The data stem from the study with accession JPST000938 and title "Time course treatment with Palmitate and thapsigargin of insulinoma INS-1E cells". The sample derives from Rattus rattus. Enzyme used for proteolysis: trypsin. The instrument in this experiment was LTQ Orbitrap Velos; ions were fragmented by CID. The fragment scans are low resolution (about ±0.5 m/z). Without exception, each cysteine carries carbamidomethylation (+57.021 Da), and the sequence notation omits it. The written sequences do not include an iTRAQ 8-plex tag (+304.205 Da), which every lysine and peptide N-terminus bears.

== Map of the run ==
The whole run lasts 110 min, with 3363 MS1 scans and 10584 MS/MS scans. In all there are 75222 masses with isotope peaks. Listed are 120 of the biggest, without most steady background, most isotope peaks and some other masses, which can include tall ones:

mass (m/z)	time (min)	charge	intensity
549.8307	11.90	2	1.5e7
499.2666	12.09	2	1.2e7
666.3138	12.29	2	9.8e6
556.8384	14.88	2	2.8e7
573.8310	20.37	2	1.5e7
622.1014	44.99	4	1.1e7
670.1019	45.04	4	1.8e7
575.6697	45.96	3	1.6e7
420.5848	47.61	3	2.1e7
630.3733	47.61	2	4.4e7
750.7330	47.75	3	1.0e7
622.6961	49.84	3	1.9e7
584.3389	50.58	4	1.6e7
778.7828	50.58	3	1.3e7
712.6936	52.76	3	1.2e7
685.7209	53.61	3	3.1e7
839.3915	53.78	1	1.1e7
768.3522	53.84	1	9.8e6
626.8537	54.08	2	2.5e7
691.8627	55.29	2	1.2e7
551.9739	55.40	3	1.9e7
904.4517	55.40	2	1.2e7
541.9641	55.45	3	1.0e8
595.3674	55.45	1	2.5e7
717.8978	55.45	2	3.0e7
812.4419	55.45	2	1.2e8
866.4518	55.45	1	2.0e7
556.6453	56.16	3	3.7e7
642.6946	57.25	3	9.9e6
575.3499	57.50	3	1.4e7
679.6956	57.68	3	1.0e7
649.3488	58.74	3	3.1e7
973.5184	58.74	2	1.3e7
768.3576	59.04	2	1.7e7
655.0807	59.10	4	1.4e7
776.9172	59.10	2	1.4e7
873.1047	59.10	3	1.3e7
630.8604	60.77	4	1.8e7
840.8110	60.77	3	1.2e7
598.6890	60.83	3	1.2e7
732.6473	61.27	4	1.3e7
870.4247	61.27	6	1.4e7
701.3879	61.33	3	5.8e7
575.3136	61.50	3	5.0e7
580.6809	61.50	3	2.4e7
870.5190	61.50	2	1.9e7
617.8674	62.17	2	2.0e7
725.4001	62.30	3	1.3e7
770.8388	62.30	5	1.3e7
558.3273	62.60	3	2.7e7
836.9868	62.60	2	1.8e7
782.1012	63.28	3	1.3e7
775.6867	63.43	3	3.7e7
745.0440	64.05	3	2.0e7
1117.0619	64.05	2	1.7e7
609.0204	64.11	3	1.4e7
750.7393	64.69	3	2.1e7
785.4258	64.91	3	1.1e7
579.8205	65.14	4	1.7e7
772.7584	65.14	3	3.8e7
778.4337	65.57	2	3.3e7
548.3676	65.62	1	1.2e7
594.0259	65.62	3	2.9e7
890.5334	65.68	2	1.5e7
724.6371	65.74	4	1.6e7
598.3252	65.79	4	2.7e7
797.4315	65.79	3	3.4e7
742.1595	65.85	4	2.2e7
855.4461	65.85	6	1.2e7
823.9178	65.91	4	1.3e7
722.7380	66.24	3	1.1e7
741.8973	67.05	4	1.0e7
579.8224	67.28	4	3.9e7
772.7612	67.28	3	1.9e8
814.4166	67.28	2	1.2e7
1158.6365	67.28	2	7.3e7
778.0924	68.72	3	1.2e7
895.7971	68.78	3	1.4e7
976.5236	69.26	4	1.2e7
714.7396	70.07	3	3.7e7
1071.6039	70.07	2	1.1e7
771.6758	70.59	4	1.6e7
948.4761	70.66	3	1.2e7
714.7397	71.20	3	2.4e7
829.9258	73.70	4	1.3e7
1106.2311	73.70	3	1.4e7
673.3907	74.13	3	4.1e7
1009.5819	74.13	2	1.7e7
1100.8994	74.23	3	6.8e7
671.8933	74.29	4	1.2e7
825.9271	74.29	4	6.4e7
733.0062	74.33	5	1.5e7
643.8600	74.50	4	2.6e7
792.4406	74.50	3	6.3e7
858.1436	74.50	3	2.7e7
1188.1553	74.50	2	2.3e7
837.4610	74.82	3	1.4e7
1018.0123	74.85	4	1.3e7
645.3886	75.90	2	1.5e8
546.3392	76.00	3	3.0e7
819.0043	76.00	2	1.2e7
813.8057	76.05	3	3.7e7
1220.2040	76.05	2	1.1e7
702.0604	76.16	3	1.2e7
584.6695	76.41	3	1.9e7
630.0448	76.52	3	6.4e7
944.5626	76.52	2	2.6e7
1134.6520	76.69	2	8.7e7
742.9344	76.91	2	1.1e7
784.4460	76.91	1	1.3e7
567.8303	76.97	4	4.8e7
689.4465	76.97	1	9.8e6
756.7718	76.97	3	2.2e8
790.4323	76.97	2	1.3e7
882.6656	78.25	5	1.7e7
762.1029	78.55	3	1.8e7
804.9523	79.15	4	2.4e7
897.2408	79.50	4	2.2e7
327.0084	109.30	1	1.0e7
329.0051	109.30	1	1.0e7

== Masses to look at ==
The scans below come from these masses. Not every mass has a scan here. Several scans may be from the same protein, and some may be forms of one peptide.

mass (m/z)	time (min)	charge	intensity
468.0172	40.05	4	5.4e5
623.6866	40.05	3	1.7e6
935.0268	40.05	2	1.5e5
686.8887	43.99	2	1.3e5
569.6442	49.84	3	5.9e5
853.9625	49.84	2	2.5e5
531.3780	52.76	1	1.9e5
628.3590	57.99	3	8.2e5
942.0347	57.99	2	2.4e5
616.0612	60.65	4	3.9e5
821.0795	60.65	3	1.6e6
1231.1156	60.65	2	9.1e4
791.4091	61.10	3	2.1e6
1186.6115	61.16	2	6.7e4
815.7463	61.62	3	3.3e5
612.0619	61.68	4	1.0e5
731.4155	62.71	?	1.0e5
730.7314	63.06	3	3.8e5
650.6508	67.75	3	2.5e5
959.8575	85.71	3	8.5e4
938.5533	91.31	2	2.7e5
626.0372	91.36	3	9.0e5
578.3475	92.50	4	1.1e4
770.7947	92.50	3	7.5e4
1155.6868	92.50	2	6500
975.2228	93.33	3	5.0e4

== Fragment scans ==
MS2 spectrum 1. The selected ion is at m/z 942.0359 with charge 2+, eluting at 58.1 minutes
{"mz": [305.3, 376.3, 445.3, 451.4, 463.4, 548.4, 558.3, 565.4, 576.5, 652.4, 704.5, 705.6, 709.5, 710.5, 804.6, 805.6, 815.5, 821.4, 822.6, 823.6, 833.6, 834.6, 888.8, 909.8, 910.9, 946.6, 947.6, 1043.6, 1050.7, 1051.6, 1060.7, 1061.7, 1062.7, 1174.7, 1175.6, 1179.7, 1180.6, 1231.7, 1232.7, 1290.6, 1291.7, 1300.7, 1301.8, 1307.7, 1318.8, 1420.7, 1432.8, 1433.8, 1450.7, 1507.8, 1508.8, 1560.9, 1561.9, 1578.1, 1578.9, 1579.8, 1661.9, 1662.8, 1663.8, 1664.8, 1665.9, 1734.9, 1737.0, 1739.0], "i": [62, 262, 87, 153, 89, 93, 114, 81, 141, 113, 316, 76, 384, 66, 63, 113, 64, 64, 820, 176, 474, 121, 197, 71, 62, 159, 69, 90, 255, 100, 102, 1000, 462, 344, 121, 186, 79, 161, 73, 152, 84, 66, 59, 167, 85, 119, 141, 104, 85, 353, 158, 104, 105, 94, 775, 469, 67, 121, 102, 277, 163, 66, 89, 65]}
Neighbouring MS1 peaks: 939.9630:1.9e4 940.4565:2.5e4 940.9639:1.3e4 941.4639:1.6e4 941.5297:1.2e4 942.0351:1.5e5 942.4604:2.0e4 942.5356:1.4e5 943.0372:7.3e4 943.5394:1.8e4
Top hit: ASLQELDLGSNK
Probability: 99%
Fragment assignments:
y(1): 451.4
y(2): 565.4
y(3): 652.4
y(4): 709.5
y(5): 822.6
y(7): 1050.7
y(8): 1179.7
y(9): 1307.7
y(11): 1507.8
b(1): 376.3
b(2): 463.4
b(3): 576.5
b(4): 704.5
b(5): 833.6
b(6): 946.6
b(7): 1061.7
b(8): 1174.7
b(9): 1231.7
b(10): 1318.8
b(11): 1432.8
y(5)-H2O: 804.6
b(2)-H2O: 445.3
b(3)-H2O: 558.3
b(5)-H2O: 815.5
b(7)-H2O: 1043.6
b(10)-H2O: 1300.7
a(3) or y(2)-NH3: 548.4
a(5) or y(5)-NH3: 805.6
b(4) isotope: 705.6
y(4) isotope: 710.5
y(5) isotope: 823.6
b(5) isotope: 834.6
b(6) isotope: 947.6
y(7) isotope: 1051.6
b(7) isotope: 1062.7
b(8) isotope: 1175.6
y(8) isotope: 1180.6
b(9) isotope: 1232.7
b(11) isotope: 1433.8
y(11) isotope: 1508.8

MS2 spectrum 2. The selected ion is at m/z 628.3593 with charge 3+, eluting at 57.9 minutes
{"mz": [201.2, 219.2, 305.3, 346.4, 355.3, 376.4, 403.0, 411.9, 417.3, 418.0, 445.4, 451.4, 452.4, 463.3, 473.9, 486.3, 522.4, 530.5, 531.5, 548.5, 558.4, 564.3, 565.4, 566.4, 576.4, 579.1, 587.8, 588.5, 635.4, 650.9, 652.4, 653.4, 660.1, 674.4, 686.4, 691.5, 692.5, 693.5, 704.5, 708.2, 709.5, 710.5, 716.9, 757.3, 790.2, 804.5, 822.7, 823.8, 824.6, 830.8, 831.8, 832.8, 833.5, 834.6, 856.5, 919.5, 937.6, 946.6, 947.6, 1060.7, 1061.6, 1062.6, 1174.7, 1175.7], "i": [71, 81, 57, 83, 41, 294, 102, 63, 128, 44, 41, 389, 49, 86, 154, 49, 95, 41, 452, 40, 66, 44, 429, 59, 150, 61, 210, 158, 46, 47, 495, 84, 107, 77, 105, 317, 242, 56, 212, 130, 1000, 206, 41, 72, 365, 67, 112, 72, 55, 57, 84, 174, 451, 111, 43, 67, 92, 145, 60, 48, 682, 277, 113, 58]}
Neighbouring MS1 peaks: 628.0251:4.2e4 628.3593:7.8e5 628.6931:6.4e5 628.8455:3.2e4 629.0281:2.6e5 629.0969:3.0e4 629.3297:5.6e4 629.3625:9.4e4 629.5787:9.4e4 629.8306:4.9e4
Same neutral mass as scan 1, at another charge and at about the same time. Shared peaks include that scan's b(6), b(7), b(8), y(1), y(2), y(3), y(4) and y(5).
Top hit: ASLQELDLGSNK
Probability: 99%
Fragment assignments:
y(1): 451.4
y(2): 565.4
y(3): 652.4
y(4): 709.5
y(4)++: 355.3
y(5): 822.7
y(5)++: 411.9
y(6): 937.6
b(1): 376.4
b(2): 463.3
b(3): 576.4
b(4): 704.5
b(5): 833.5
b(5)++: 417.3
b(6): 946.6
b(6)++: 473.9
b(7): 1061.6
b(7)++: 531.5
b(8): 1174.7
b(8)++: 587.8
b(10)++: 660.1
b(11)++: 716.9
y(3)-NH3: 635.4
y(4)-H2O: 691.5
y(5)-H2O: 804.5
b(2)-H2O: 445.4
b(3)-H2O: 558.4
b(4)-H2O: 686.4
b(7)-H2O++: 522.4
b(8)-H2O++: 579.1
b(10)-H2O++: 650.9
b(11)-H2O++: 708.2
y(1) isotope: 452.4
y(2) isotope: 566.4
y(3) isotope: 653.4
y(4) isotope: 710.5
y(5) isotope: 823.8
b(5) isotope: 834.6
b(6) isotope: 947.6
b(7) isotope: 1062.6
b(8) isotope: 1175.7

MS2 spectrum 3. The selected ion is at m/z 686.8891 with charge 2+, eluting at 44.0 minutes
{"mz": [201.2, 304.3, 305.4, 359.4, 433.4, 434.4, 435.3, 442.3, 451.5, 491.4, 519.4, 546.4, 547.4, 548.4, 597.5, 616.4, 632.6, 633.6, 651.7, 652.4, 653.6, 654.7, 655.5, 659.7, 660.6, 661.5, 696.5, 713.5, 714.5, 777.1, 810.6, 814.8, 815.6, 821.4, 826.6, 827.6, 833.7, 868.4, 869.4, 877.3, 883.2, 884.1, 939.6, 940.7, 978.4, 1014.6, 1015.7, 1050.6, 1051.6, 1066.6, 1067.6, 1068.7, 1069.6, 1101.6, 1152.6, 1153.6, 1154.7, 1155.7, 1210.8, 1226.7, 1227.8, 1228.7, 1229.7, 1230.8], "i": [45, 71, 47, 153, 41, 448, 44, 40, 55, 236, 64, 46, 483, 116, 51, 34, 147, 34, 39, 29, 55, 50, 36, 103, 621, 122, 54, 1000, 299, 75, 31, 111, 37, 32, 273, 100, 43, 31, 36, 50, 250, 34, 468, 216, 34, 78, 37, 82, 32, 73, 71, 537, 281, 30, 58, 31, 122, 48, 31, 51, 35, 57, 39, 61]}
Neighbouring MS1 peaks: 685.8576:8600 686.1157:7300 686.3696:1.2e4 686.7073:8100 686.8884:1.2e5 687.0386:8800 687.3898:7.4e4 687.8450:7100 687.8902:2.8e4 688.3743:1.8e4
Top hit: ELIPQESPR
Probability: 99%
Fragment assignments:
y(3): 359.4
y(5): 616.4
y(6): 713.5
y(7): 826.6
y(8): 939.6
b(1): 434.4
b(2): 547.4
b(3): 660.6
b(6): 1014.6
b(7): 1101.6
y(6)-NH3: 696.5
a(2): 519.4
a(3): 632.6
b(1) isotope: 435.3
b(2) isotope: 548.4
b(3) isotope: 661.5
y(6) isotope: 714.5
y(7) isotope: 827.6
y(8) isotope: 940.7
b(6) isotope: 1015.7

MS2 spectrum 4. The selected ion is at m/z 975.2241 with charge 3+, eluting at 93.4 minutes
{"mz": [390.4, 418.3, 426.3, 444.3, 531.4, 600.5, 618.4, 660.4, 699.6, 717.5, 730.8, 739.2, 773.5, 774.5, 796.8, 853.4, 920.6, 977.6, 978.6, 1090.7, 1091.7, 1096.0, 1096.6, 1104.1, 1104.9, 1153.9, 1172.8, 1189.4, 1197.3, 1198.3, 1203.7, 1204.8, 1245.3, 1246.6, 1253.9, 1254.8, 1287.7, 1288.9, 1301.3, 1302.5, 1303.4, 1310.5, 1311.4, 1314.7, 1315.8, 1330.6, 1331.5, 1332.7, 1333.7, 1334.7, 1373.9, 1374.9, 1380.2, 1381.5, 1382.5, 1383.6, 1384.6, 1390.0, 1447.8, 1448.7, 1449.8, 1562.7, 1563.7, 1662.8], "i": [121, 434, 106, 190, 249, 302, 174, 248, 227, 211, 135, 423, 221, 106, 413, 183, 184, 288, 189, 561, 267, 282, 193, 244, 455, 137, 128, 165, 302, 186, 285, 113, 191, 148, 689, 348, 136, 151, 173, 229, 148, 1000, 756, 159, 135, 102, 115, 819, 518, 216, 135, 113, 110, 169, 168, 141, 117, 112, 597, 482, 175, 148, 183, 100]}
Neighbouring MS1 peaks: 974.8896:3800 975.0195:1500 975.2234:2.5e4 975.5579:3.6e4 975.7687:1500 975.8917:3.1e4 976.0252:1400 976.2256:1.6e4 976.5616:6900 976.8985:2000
Top hit: ILSVP[Oxidation]KVDDEILGFISEATPR
Probability: 70%
Fragment assignments:
y(4): 444.3
y(6): 660.4
y(7): 773.5
y(8): 920.6
y(9): 977.6
y(10): 1090.7
y(11): 1203.7
y(12): 1332.7
y(13): 1447.8
y(14): 1562.7
y(17)++: 1104.1
y(18)++: 1153.9
y(19)++: 1197.3
y(20)++: 1253.9
b(1): 418.3
b(2): 531.4
b(3): 618.4
b(4): 717.5
b(8)++: 739.2
b(9)++: 796.8
y(4)-H2O: 426.3
y(12)-H2O: 1314.7
b(3)-H2O: 600.5
b(4)-H2O: 699.6
a(1): 390.4
y(7) isotope: 774.5
y(9) isotope: 978.6
y(10) isotope: 1091.7
y(11) isotope: 1204.8
y(12)-H2O isotope: 1315.8
y(12) isotope: 1333.7
y(13) isotope: 1448.7

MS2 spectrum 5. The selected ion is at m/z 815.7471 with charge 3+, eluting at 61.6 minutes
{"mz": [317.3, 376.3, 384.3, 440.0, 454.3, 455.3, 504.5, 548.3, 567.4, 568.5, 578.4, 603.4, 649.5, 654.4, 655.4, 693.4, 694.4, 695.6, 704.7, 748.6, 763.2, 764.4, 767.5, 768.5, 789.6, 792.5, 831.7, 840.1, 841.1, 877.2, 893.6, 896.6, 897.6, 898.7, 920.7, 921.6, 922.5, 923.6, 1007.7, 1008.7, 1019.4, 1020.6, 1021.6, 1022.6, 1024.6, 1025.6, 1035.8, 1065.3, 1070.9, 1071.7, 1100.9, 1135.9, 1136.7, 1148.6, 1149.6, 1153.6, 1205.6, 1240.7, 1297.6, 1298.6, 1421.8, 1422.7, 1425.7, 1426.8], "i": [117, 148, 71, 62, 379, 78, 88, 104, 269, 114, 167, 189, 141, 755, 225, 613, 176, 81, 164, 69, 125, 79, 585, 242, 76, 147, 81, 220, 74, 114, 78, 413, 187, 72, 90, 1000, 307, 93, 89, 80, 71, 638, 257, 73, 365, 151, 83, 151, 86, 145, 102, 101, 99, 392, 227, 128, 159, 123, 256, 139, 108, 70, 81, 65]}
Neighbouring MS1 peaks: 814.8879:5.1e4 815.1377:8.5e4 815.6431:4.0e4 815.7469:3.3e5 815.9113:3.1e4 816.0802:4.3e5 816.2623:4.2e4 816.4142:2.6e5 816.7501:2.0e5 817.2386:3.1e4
Top hit: AW[Oxidation]DVEVQGSEQELSLHAAR
Probability: 90%
Fragment assignments:
y(3): 317.3
y(4): 454.3
y(5): 567.4
y(6): 654.4
y(7): 767.5
y(7)++: 384.3
y(8): 896.6
y(9): 1024.6
y(10): 1153.6
y(11): 1240.7
y(12): 1297.6
y(12)++: 649.5
y(13): 1425.7
y(14)++: 763.2
y(16)++: 877.2
y(18)++: 1035.8
b(1): 376.3
b(2): 578.4
b(3): 693.4
b(4): 792.5
b(5): 921.6
b(6): 1020.6
b(7): 1148.6
b(8): 1205.6
b(10): 1421.8
b(12)++: 840.1
b(16)++: 1065.3
b(17)++: 1100.9
y(4) isotope: 455.3
y(5) isotope: 568.5
y(6) isotope: 655.4
b(3) isotope: 694.4
y(7) isotope: 768.5
y(8) isotope: 897.6
b(5) isotope: 922.5
b(6) isotope: 1021.6
y(9) isotope: 1025.6
b(7) isotope: 1149.6
y(12) isotope: 1298.6
b(10) isotope: 1422.7
y(13) isotope: 1426.8

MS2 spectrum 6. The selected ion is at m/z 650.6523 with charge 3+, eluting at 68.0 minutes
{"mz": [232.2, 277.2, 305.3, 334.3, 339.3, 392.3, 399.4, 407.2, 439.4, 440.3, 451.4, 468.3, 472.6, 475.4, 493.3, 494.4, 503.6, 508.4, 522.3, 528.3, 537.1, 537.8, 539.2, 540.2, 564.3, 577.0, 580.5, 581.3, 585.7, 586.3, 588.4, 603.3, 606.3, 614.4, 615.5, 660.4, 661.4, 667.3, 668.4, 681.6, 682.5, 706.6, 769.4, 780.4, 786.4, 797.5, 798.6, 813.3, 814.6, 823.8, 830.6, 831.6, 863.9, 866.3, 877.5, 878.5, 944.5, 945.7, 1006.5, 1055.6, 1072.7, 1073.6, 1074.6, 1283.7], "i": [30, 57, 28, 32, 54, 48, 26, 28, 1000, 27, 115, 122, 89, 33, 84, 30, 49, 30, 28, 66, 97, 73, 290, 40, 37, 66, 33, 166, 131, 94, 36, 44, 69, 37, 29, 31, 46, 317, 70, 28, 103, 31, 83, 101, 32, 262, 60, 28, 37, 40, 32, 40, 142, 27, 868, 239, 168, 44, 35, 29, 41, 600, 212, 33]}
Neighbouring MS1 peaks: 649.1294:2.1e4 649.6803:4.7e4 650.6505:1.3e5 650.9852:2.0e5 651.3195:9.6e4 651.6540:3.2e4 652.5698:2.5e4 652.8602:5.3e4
Top hit: YLTDFEPIQCM[Oxidation]GR
Probability: 99%
Fragment assignments:
y(2): 232.2
y(4): 539.2
y(5): 667.3
y(5)++: 334.3
y(6): 780.4
y(7): 877.5
y(7)++: 439.4
y(8): 1006.5
b(1): 468.3
b(2): 581.3
b(3): 682.5
b(4): 797.5
b(5): 944.5
b(6): 1073.6
b(6)++: 537.1
b(7)++: 585.7
b(8): 1283.7
b(9)++: 706.6
b(10)++: 786.4
y(4)-NH3: 522.3
b(6)-H2O++: 528.3
a(4): 769.4
y(4) isotope: 540.2
y(5) isotope: 668.4
b(4) isotope: 798.6
y(7) isotope: 878.5
b(5) isotope: 945.7
b(6) isotope: 1074.6

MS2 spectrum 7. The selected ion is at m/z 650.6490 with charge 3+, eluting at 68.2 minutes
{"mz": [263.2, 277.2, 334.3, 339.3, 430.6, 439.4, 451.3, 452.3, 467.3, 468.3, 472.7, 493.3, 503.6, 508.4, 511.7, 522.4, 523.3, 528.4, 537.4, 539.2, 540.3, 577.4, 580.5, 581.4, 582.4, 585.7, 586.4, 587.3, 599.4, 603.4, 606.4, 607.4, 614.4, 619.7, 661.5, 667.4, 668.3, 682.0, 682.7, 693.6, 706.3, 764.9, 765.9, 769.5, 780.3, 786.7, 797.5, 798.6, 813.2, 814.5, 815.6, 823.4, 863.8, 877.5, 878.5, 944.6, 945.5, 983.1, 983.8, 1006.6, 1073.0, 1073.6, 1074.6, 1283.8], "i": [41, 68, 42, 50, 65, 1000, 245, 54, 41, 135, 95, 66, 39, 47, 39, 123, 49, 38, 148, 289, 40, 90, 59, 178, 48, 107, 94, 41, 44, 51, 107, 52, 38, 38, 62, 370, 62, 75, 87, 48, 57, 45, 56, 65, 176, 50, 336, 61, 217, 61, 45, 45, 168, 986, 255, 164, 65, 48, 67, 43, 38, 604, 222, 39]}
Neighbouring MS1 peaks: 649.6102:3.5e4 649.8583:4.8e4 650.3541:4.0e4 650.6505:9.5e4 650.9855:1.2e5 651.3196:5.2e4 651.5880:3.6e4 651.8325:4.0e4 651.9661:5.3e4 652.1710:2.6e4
Same precursor as scan 6 and at about the same time. The peaks in common include scan 6's b(10)++, y(4), y(5), y(5)++, y(6), y(7), y(7)++ and y(8).
Top hit: YLTDFEPIQCM[Oxidation]GR
Probability: 99%
Fragment assignments:
y(4): 539.2
y(5): 667.4
y(5)++: 334.3
y(6): 780.3
y(7): 877.5
y(7)++: 439.4
y(8): 1006.6
y(9)++: 577.4
b(1): 468.3
b(2): 581.4
b(3): 682.7
b(4): 797.5
b(5): 944.6
b(5)++: 472.7
b(6): 1073.6
b(6)++: 537.4
b(7)++: 585.7
b(8): 1283.8
b(10)++: 786.7
b(6)-H2O++: 528.4
y(4) isotope: 540.3
b(2) isotope: 582.4
y(5) isotope: 668.3
b(4) isotope: 798.6
y(7) isotope: 878.5
b(5) isotope: 945.5
b(6) isotope: 1074.6

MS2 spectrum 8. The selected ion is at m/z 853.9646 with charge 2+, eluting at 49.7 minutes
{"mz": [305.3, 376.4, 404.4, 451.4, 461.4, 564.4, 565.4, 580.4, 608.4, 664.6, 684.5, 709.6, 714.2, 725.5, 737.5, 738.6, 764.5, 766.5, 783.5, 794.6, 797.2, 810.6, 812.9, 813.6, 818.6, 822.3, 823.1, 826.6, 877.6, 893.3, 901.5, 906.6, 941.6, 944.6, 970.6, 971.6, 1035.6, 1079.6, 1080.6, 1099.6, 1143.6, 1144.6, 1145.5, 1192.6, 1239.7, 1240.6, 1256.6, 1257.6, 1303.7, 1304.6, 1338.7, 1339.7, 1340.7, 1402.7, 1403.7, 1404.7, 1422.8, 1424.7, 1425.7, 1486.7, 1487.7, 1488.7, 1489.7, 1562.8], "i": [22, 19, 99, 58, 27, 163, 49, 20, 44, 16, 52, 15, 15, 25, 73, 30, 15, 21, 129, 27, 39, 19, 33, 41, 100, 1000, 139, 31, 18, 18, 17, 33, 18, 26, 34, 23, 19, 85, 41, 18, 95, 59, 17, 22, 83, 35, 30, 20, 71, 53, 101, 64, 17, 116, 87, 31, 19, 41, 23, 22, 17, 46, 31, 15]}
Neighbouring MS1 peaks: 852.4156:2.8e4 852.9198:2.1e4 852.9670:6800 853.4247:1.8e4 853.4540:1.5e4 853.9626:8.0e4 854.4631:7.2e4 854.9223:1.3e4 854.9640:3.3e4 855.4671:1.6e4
Top hit: VGFEGM[Oxidation]SDLK
Probability: 99%
Fragment assignments:
y(1): 451.4
y(2): 564.4
y(4): 766.5
y(6): 970.6
y(9): 1303.7
b(1): 404.4
b(2): 461.4
b(3): 608.4
b(4): 737.5
b(5): 794.6
b(6): 941.6
b(8): 1143.6
b(9): 1256.6
b(9)-NH3: 1239.7
a(1): 376.4
a(3): 580.4
y(2) isotope: 565.4
b(4) isotope: 738.6
y(6) isotope: 971.6
b(8) isotope: 1144.6
b(9)-NH3 isotope: 1240.6
b(9) isotope: 1257.6
y(9) isotope: 1304.6

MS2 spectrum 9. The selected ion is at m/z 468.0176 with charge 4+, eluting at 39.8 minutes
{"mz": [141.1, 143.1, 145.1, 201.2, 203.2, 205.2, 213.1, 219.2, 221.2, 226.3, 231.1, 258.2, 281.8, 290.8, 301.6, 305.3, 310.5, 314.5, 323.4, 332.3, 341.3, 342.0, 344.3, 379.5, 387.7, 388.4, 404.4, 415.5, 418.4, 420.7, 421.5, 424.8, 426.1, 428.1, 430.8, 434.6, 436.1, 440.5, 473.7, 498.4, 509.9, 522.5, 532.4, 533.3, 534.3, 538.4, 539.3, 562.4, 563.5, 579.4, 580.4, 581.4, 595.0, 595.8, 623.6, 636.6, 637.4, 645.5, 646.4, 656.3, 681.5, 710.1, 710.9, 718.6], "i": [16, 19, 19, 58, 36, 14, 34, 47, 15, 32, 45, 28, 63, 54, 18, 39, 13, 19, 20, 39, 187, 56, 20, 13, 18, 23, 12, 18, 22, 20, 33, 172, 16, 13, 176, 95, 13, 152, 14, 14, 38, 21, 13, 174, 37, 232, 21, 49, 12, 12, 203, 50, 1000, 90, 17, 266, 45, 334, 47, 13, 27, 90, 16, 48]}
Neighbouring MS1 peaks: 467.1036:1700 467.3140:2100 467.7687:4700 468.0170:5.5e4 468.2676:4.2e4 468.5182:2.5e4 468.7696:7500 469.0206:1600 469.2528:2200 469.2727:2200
Top hit: LDEREAGITEK
Probability: 98%
Fragment assignments:
y(2): 580.4
y(3): 681.5
y(3)++: 341.3
b(1): 418.4
b(2): 533.3
b(6)++: 509.9
b(7)++: 538.4
b(8)++: 595.0
b(9)++: 645.5
b(10)++: 710.1
y(2)-H2O: 562.4
b(9)-H2O++: 636.6
b(2) isotope: 534.3
y(2)-H2O isotope: 563.5
y(2) isotope: 581.4

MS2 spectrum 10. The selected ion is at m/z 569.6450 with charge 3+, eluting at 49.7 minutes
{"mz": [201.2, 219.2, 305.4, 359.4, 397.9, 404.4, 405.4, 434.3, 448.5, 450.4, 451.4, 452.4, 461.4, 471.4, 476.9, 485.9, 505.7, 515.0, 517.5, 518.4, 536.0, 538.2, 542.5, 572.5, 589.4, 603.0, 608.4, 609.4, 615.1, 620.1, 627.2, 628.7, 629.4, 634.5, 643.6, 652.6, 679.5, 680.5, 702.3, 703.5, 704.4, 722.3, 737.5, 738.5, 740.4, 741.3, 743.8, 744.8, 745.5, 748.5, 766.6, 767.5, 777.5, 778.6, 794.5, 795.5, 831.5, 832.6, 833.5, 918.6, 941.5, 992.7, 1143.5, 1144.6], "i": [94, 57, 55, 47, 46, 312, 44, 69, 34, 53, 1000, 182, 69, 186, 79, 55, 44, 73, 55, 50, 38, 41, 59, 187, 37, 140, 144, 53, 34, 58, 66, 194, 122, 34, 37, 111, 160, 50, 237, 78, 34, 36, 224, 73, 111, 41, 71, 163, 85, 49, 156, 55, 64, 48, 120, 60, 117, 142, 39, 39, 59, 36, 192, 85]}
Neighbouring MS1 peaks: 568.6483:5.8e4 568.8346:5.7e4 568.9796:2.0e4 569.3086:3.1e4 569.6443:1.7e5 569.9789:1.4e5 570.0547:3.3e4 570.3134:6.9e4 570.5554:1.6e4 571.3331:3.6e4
Same neutral mass as scan 8, in a different charge state and at about the same time. Recurring here: that scan's b(2), b(3), b(4), b(5), b(6), b(8), y(1) and y(4).
Top hit: VGFEGM[Oxidation]SDLK
Probability: 99%
Fragment assignments:
y(1): 451.4
y(3): 679.5
y(4): 766.6
y(6)++: 485.9
y(9)++: 652.6
b(1): 404.4
b(2): 461.4
b(3): 608.4
b(4): 737.5
b(5): 794.5
b(5)++: 397.9
b(6): 941.5
b(6)++: 471.4
b(7)++: 515.0
b(8): 1143.5
b(8)++: 572.5
b(9)++: 628.7
y(4)-H2O: 748.5
b(1) isotope: 405.4
y(1) isotope: 452.4
b(3) isotope: 609.4
y(3) isotope: 680.5
b(4) isotope: 738.5
y(4) isotope: 767.5
b(5) isotope: 795.5
b(8) isotope: 1144.6

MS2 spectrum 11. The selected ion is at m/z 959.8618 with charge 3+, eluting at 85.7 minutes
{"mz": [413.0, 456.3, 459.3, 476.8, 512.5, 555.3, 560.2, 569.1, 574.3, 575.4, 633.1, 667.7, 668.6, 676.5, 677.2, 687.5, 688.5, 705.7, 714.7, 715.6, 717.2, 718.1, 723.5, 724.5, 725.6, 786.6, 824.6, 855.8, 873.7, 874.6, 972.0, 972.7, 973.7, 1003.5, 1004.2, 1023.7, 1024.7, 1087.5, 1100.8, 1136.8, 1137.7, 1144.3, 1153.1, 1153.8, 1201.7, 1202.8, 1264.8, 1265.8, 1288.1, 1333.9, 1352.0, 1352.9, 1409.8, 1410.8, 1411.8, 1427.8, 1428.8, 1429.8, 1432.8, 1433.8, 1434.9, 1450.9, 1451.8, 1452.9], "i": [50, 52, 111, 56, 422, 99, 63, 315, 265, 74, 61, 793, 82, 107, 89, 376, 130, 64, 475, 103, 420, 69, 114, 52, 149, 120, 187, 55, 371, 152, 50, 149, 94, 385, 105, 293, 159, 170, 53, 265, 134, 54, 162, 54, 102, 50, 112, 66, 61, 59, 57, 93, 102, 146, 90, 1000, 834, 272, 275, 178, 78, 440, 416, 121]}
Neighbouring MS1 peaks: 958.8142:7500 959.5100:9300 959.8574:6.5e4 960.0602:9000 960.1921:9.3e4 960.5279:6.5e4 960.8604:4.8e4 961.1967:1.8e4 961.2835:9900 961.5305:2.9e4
Top hit: TATFVQALQSVPETQVSVLDNGLR
Probability: 99%
Fragment assignments:
y(4): 459.3
y(5): 574.3
y(6): 687.5
y(7): 786.6
y(8): 873.7
y(9): 972.7
y(10): 1100.8
y(11): 1201.7
y(13): 1427.8
y(13)++: 714.7
b(4): 725.6
b(5): 824.6
b(7): 1023.7
b(7)++: 512.5
b(8): 1136.8
b(8)++: 569.1
b(9): 1264.8
b(10): 1352.0
b(10)++: 676.5
b(11): 1450.9
b(16)++: 1003.5
b(19)++: 1153.1
y(13)-NH3: 1410.8
b(10)-H2O: 1333.9
b(11)-H2O: 1432.8
y(5) isotope: 575.4
y(6) isotope: 688.5
y(8) isotope: 874.6
y(9) isotope: 973.7
b(7) isotope: 1024.7
b(8) isotope: 1137.7
y(11) isotope: 1202.8
b(9) isotope: 1265.8
y(13)-NH3 isotope: 1411.8
y(13) isotope: 1428.8
b(11)-H2O isotope: 1433.8
b(11) isotope: 1451.8

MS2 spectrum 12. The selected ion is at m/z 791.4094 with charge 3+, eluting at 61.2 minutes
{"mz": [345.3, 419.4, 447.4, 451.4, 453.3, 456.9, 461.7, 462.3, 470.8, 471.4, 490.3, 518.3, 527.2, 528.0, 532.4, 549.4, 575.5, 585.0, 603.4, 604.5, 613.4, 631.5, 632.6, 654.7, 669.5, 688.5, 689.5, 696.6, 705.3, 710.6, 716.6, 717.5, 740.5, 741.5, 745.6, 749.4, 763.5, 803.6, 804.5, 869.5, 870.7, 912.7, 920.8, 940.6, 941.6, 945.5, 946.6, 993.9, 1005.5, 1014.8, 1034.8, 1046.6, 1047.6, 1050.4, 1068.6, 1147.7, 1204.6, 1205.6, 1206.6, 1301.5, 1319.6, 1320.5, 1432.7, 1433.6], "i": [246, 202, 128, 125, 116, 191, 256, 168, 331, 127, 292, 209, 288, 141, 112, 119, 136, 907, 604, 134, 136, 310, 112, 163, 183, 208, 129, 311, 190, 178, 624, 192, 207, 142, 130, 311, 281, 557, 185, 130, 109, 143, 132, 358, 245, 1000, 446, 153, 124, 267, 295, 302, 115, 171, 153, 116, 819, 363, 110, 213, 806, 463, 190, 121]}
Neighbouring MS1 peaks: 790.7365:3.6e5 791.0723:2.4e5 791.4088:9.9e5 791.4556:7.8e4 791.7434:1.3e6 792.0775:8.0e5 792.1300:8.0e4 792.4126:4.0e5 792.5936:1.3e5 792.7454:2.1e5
Top hit: NALISHLDGTTPVCEDIGR
Probability: 99%
Fragment assignments:
y(3): 345.3
y(6): 749.4
y(8): 945.5
y(9): 1046.6
y(10): 1147.7
y(11): 1204.6
y(12): 1319.6
y(13): 1432.7
b(1): 419.4
b(2): 490.3
b(3): 603.4
b(4): 716.6
b(5): 803.6
b(6): 940.6
b(6)++: 470.8
b(8)++: 585.0
b(9)++: 613.4
b(16)++: 1014.8
a(2): 462.3
a(3): 575.5
a(4): 688.5
b(3) isotope: 604.5
b(4) isotope: 717.5
b(5) isotope: 804.5
b(6) isotope: 941.6
y(8) isotope: 946.6
y(9) isotope: 1047.6
y(11) isotope: 1205.6
y(12) isotope: 1320.5
y(13) isotope: 1433.6

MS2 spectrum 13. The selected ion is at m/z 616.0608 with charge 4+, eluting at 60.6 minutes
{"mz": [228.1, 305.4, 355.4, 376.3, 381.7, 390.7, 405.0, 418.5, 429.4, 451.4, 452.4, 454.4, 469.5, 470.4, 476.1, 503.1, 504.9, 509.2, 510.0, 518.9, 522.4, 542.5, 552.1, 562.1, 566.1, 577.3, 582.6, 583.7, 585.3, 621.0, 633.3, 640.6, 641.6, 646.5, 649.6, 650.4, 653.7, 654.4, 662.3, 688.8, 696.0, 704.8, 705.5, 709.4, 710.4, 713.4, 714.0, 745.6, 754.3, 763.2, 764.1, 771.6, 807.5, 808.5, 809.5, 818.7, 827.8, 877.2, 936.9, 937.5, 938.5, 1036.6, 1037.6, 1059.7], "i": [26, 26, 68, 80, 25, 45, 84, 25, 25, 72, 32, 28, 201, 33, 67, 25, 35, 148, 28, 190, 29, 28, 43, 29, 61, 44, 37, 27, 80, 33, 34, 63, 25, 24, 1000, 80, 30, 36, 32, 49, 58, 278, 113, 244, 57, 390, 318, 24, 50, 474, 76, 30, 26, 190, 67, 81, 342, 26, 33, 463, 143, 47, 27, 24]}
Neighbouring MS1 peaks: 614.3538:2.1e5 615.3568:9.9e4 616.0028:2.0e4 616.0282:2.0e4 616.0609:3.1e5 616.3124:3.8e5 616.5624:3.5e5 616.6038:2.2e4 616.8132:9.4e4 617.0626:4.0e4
Against scan 5, this peptide measures about 15.99 Da heavier. The peaks in common include scan 5's b(1), y(4), y(6), y(12)++, y(14)++ and y(16)++. Moved by the same mass: scan 5's b(3) to 709.4, b(4) to 808.5, b(5) to 937.5, b(6) to 1036.6.
Top hit: AW[Dioxidation]DVEVQGSEQELSLHAAR
Probability: 85%
Fragment assignments:
y(4): 454.4
y(6): 654.4
y(11)++: 621.0
y(12)++: 649.6
y(13)++: 713.4
y(14)++: 763.2
y(14)+++: 509.2
y(15)++: 827.8
y(16)++: 877.2
b(1): 376.3
b(3): 709.4
b(4): 808.5
b(4)++: 405.0
b(5): 937.5
b(5)++: 469.5
b(6): 1036.6
b(6)++: 518.9
y(15)-H2O++: 818.7
y(13)-H2O++ or y(13)-NH3++: 704.8
b(3) isotope: 710.4
b(4) isotope: 809.5
b(5) isotope: 938.5
b(6) isotope: 1037.6

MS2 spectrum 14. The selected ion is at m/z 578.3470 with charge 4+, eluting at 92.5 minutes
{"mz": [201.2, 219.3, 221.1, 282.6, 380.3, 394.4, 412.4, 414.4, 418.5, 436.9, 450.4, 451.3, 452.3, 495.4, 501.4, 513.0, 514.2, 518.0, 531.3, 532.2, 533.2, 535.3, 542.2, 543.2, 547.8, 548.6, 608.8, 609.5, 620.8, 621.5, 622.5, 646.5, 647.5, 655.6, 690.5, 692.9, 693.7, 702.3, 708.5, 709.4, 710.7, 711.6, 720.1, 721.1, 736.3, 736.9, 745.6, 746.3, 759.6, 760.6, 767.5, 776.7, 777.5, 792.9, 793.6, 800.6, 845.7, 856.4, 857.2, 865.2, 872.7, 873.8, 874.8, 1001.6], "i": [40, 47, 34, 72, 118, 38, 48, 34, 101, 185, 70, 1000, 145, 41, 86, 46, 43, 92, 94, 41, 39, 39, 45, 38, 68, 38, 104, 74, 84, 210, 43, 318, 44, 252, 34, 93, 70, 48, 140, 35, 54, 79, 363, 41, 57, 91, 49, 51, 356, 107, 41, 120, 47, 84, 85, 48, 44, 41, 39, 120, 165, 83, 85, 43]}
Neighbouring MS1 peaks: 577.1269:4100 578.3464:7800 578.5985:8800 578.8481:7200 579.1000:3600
Top hit: LLDIIEQSSVSLSGIK
Probability: 99%
Fragment assignments:
y(1): 451.3
y(3): 621.5
y(4): 708.5
y(8)++: 547.8
y(10)++: 655.6
y(11)++: 720.1
y(12)++: 776.7
b(1): 418.5
b(2): 531.3
b(3): 646.5
b(4): 759.6
b(4)++: 380.3
b(5): 872.7
b(5)++: 436.9
b(6): 1001.6
b(6)++: 501.4
b(8)++: 608.8
b(11)++: 745.6
b(13)++: 845.7
y(4)-H2O: 690.5
b(10)-H2O++: 692.9
b(14)-H2O++: 865.2
y(1) isotope: 452.3
b(2) isotope: 532.2
y(3) isotope: 622.5
b(3) isotope: 647.5
y(4) isotope: 709.4
b(4) isotope: 760.6
b(5) isotope: 873.8

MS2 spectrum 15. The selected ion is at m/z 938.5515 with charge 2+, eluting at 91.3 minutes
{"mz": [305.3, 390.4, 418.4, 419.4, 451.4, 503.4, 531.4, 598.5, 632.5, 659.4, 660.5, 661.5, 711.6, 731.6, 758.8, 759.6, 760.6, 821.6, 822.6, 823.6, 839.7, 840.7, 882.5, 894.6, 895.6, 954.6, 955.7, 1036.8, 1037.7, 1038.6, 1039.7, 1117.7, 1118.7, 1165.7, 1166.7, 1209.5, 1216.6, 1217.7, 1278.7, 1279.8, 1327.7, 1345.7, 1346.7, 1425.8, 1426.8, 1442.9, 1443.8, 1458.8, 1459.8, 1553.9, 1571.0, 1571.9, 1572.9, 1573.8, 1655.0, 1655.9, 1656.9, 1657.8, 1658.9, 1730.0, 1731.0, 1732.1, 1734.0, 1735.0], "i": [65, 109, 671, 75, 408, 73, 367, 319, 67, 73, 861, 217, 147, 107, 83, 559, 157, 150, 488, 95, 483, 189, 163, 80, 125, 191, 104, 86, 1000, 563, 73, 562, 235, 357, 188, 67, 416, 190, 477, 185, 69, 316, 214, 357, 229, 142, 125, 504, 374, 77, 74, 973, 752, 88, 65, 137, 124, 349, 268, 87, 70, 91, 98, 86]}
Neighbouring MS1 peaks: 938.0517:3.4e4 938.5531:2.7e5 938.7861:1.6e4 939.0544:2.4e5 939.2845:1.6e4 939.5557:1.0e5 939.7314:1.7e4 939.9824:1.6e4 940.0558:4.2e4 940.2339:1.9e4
Top hit: LLEVYDQLFK
Probability: 99%
Fragment assignments:
y(1): 451.4
y(2): 598.5
y(3): 711.6
y(4): 839.7
y(5): 954.6
y(6): 1117.7
y(7): 1216.6
y(8): 1345.7
y(9): 1458.8
b(1): 418.4
b(2): 531.4
b(3): 660.5
b(4): 759.6
b(6): 1037.7
b(7): 1165.7
b(8): 1278.7
b(9): 1425.8
y(4)-H2O: 821.6
y(8)-H2O: 1327.7
a(1): 390.4
a(2): 503.4
a(3): 632.5
a(4): 731.6
a(5): 894.6
b(1) isotope: 419.4
b(3) isotope: 661.5
b(4) isotope: 760.6
y(4) isotope: 840.7
y(5) isotope: 955.7
b(6) isotope: 1038.6
y(6) isotope: 1118.7
b(7) isotope: 1166.7
y(7) isotope: 1217.7
b(8) isotope: 1279.8
y(8) isotope: 1346.7
b(9) isotope: 1426.8
y(9) isotope: 1459.8

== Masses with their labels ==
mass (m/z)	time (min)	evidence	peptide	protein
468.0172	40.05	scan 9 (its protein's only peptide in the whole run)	LDEREAGITEK	Tpi1 (rests on one peptide)
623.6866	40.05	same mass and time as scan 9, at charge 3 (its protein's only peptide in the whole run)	LDEREAGITEK	Tpi1 (rests on one peptide)
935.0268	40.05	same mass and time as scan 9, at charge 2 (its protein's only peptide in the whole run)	LDEREAGITEK	Tpi1 (rests on one peptide)
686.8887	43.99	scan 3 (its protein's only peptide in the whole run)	ELIPQESPR	Ess2 (rests on one peptide)
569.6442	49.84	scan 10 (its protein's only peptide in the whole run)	VGFEGM[Oxidation]SDLK	Mib1 (rests on one peptide)
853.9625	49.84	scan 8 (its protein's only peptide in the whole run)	VGFEGM[Oxidation]SDLK	Mib1 (rests on one peptide)
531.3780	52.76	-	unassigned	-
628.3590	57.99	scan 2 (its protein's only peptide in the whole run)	ASLQELDLGSNK	Rnh1 (rests on one peptide)
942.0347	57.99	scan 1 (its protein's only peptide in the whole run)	ASLQELDLGSNK	Rnh1 (rests on one peptide)
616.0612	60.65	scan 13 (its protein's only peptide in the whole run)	AW[Dioxidation]DVEVQGSEQELSLHAAR	Aldh16a1 (rests on one peptide)
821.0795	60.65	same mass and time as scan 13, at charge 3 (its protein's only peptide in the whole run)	AW[Dioxidation]DVEVQGSEQELSLHAAR	Aldh16a1 (rests on one peptide)
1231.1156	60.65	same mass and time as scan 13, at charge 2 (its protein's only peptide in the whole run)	AW[Dioxidation]DVEVQGSEQELSLHAAR	Aldh16a1 (rests on one peptide)
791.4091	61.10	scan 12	NALISHLDGTTPVCEDIGR	Uqcrc1
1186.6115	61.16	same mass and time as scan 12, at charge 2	NALISHLDGTTPVCEDIGR	Uqcrc1
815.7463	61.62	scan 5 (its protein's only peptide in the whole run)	AW[Oxidation]DVEVQGSEQELSLHAAR	Aldh16a1 (rests on one peptide)
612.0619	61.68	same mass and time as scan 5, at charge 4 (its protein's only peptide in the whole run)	AW[Oxidation]DVEVQGSEQELSLHAAR	Aldh16a1 (rests on one peptide)
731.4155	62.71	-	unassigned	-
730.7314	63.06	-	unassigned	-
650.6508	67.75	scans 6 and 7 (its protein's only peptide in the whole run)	YLTDFEPIQCM[Oxidation]GR	Eif2ak3 (rests on one peptide)
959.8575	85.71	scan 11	TATFVQALQSVPETQVSVLDNGLR	Uqcrc1
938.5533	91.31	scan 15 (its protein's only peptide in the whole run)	LLEVYDQLFK	Nup155 (rests on one peptide)
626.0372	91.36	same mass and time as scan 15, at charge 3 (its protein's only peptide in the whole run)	LLEVYDQLFK	Nup155 (rests on one peptide)
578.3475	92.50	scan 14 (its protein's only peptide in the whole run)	LLDIIEQSSVSLSGIK	Ddx59 (rests on one peptide)
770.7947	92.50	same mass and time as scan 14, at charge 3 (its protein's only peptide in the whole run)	LLDIIEQSSVSLSGIK	Ddx59 (rests on one peptide)
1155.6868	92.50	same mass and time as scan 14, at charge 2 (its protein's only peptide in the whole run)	LLDIIEQSSVSLSGIK	Ddx59 (rests on one peptide)
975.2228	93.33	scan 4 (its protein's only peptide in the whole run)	ILSVP[Oxidation]KVDDEILGFISEATPR (uncertain)	Tmpo, if the peptide is right (rests on one peptide)

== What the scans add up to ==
- Scans 11 and 12: 2 peptides of Cytochrome b-c1 complex subunit 1, mitochondrial (Uqcrc1, Q68FY0, Rattus norvegicus). These scans cover residues 35-58 and 397-415 of its 480 residues.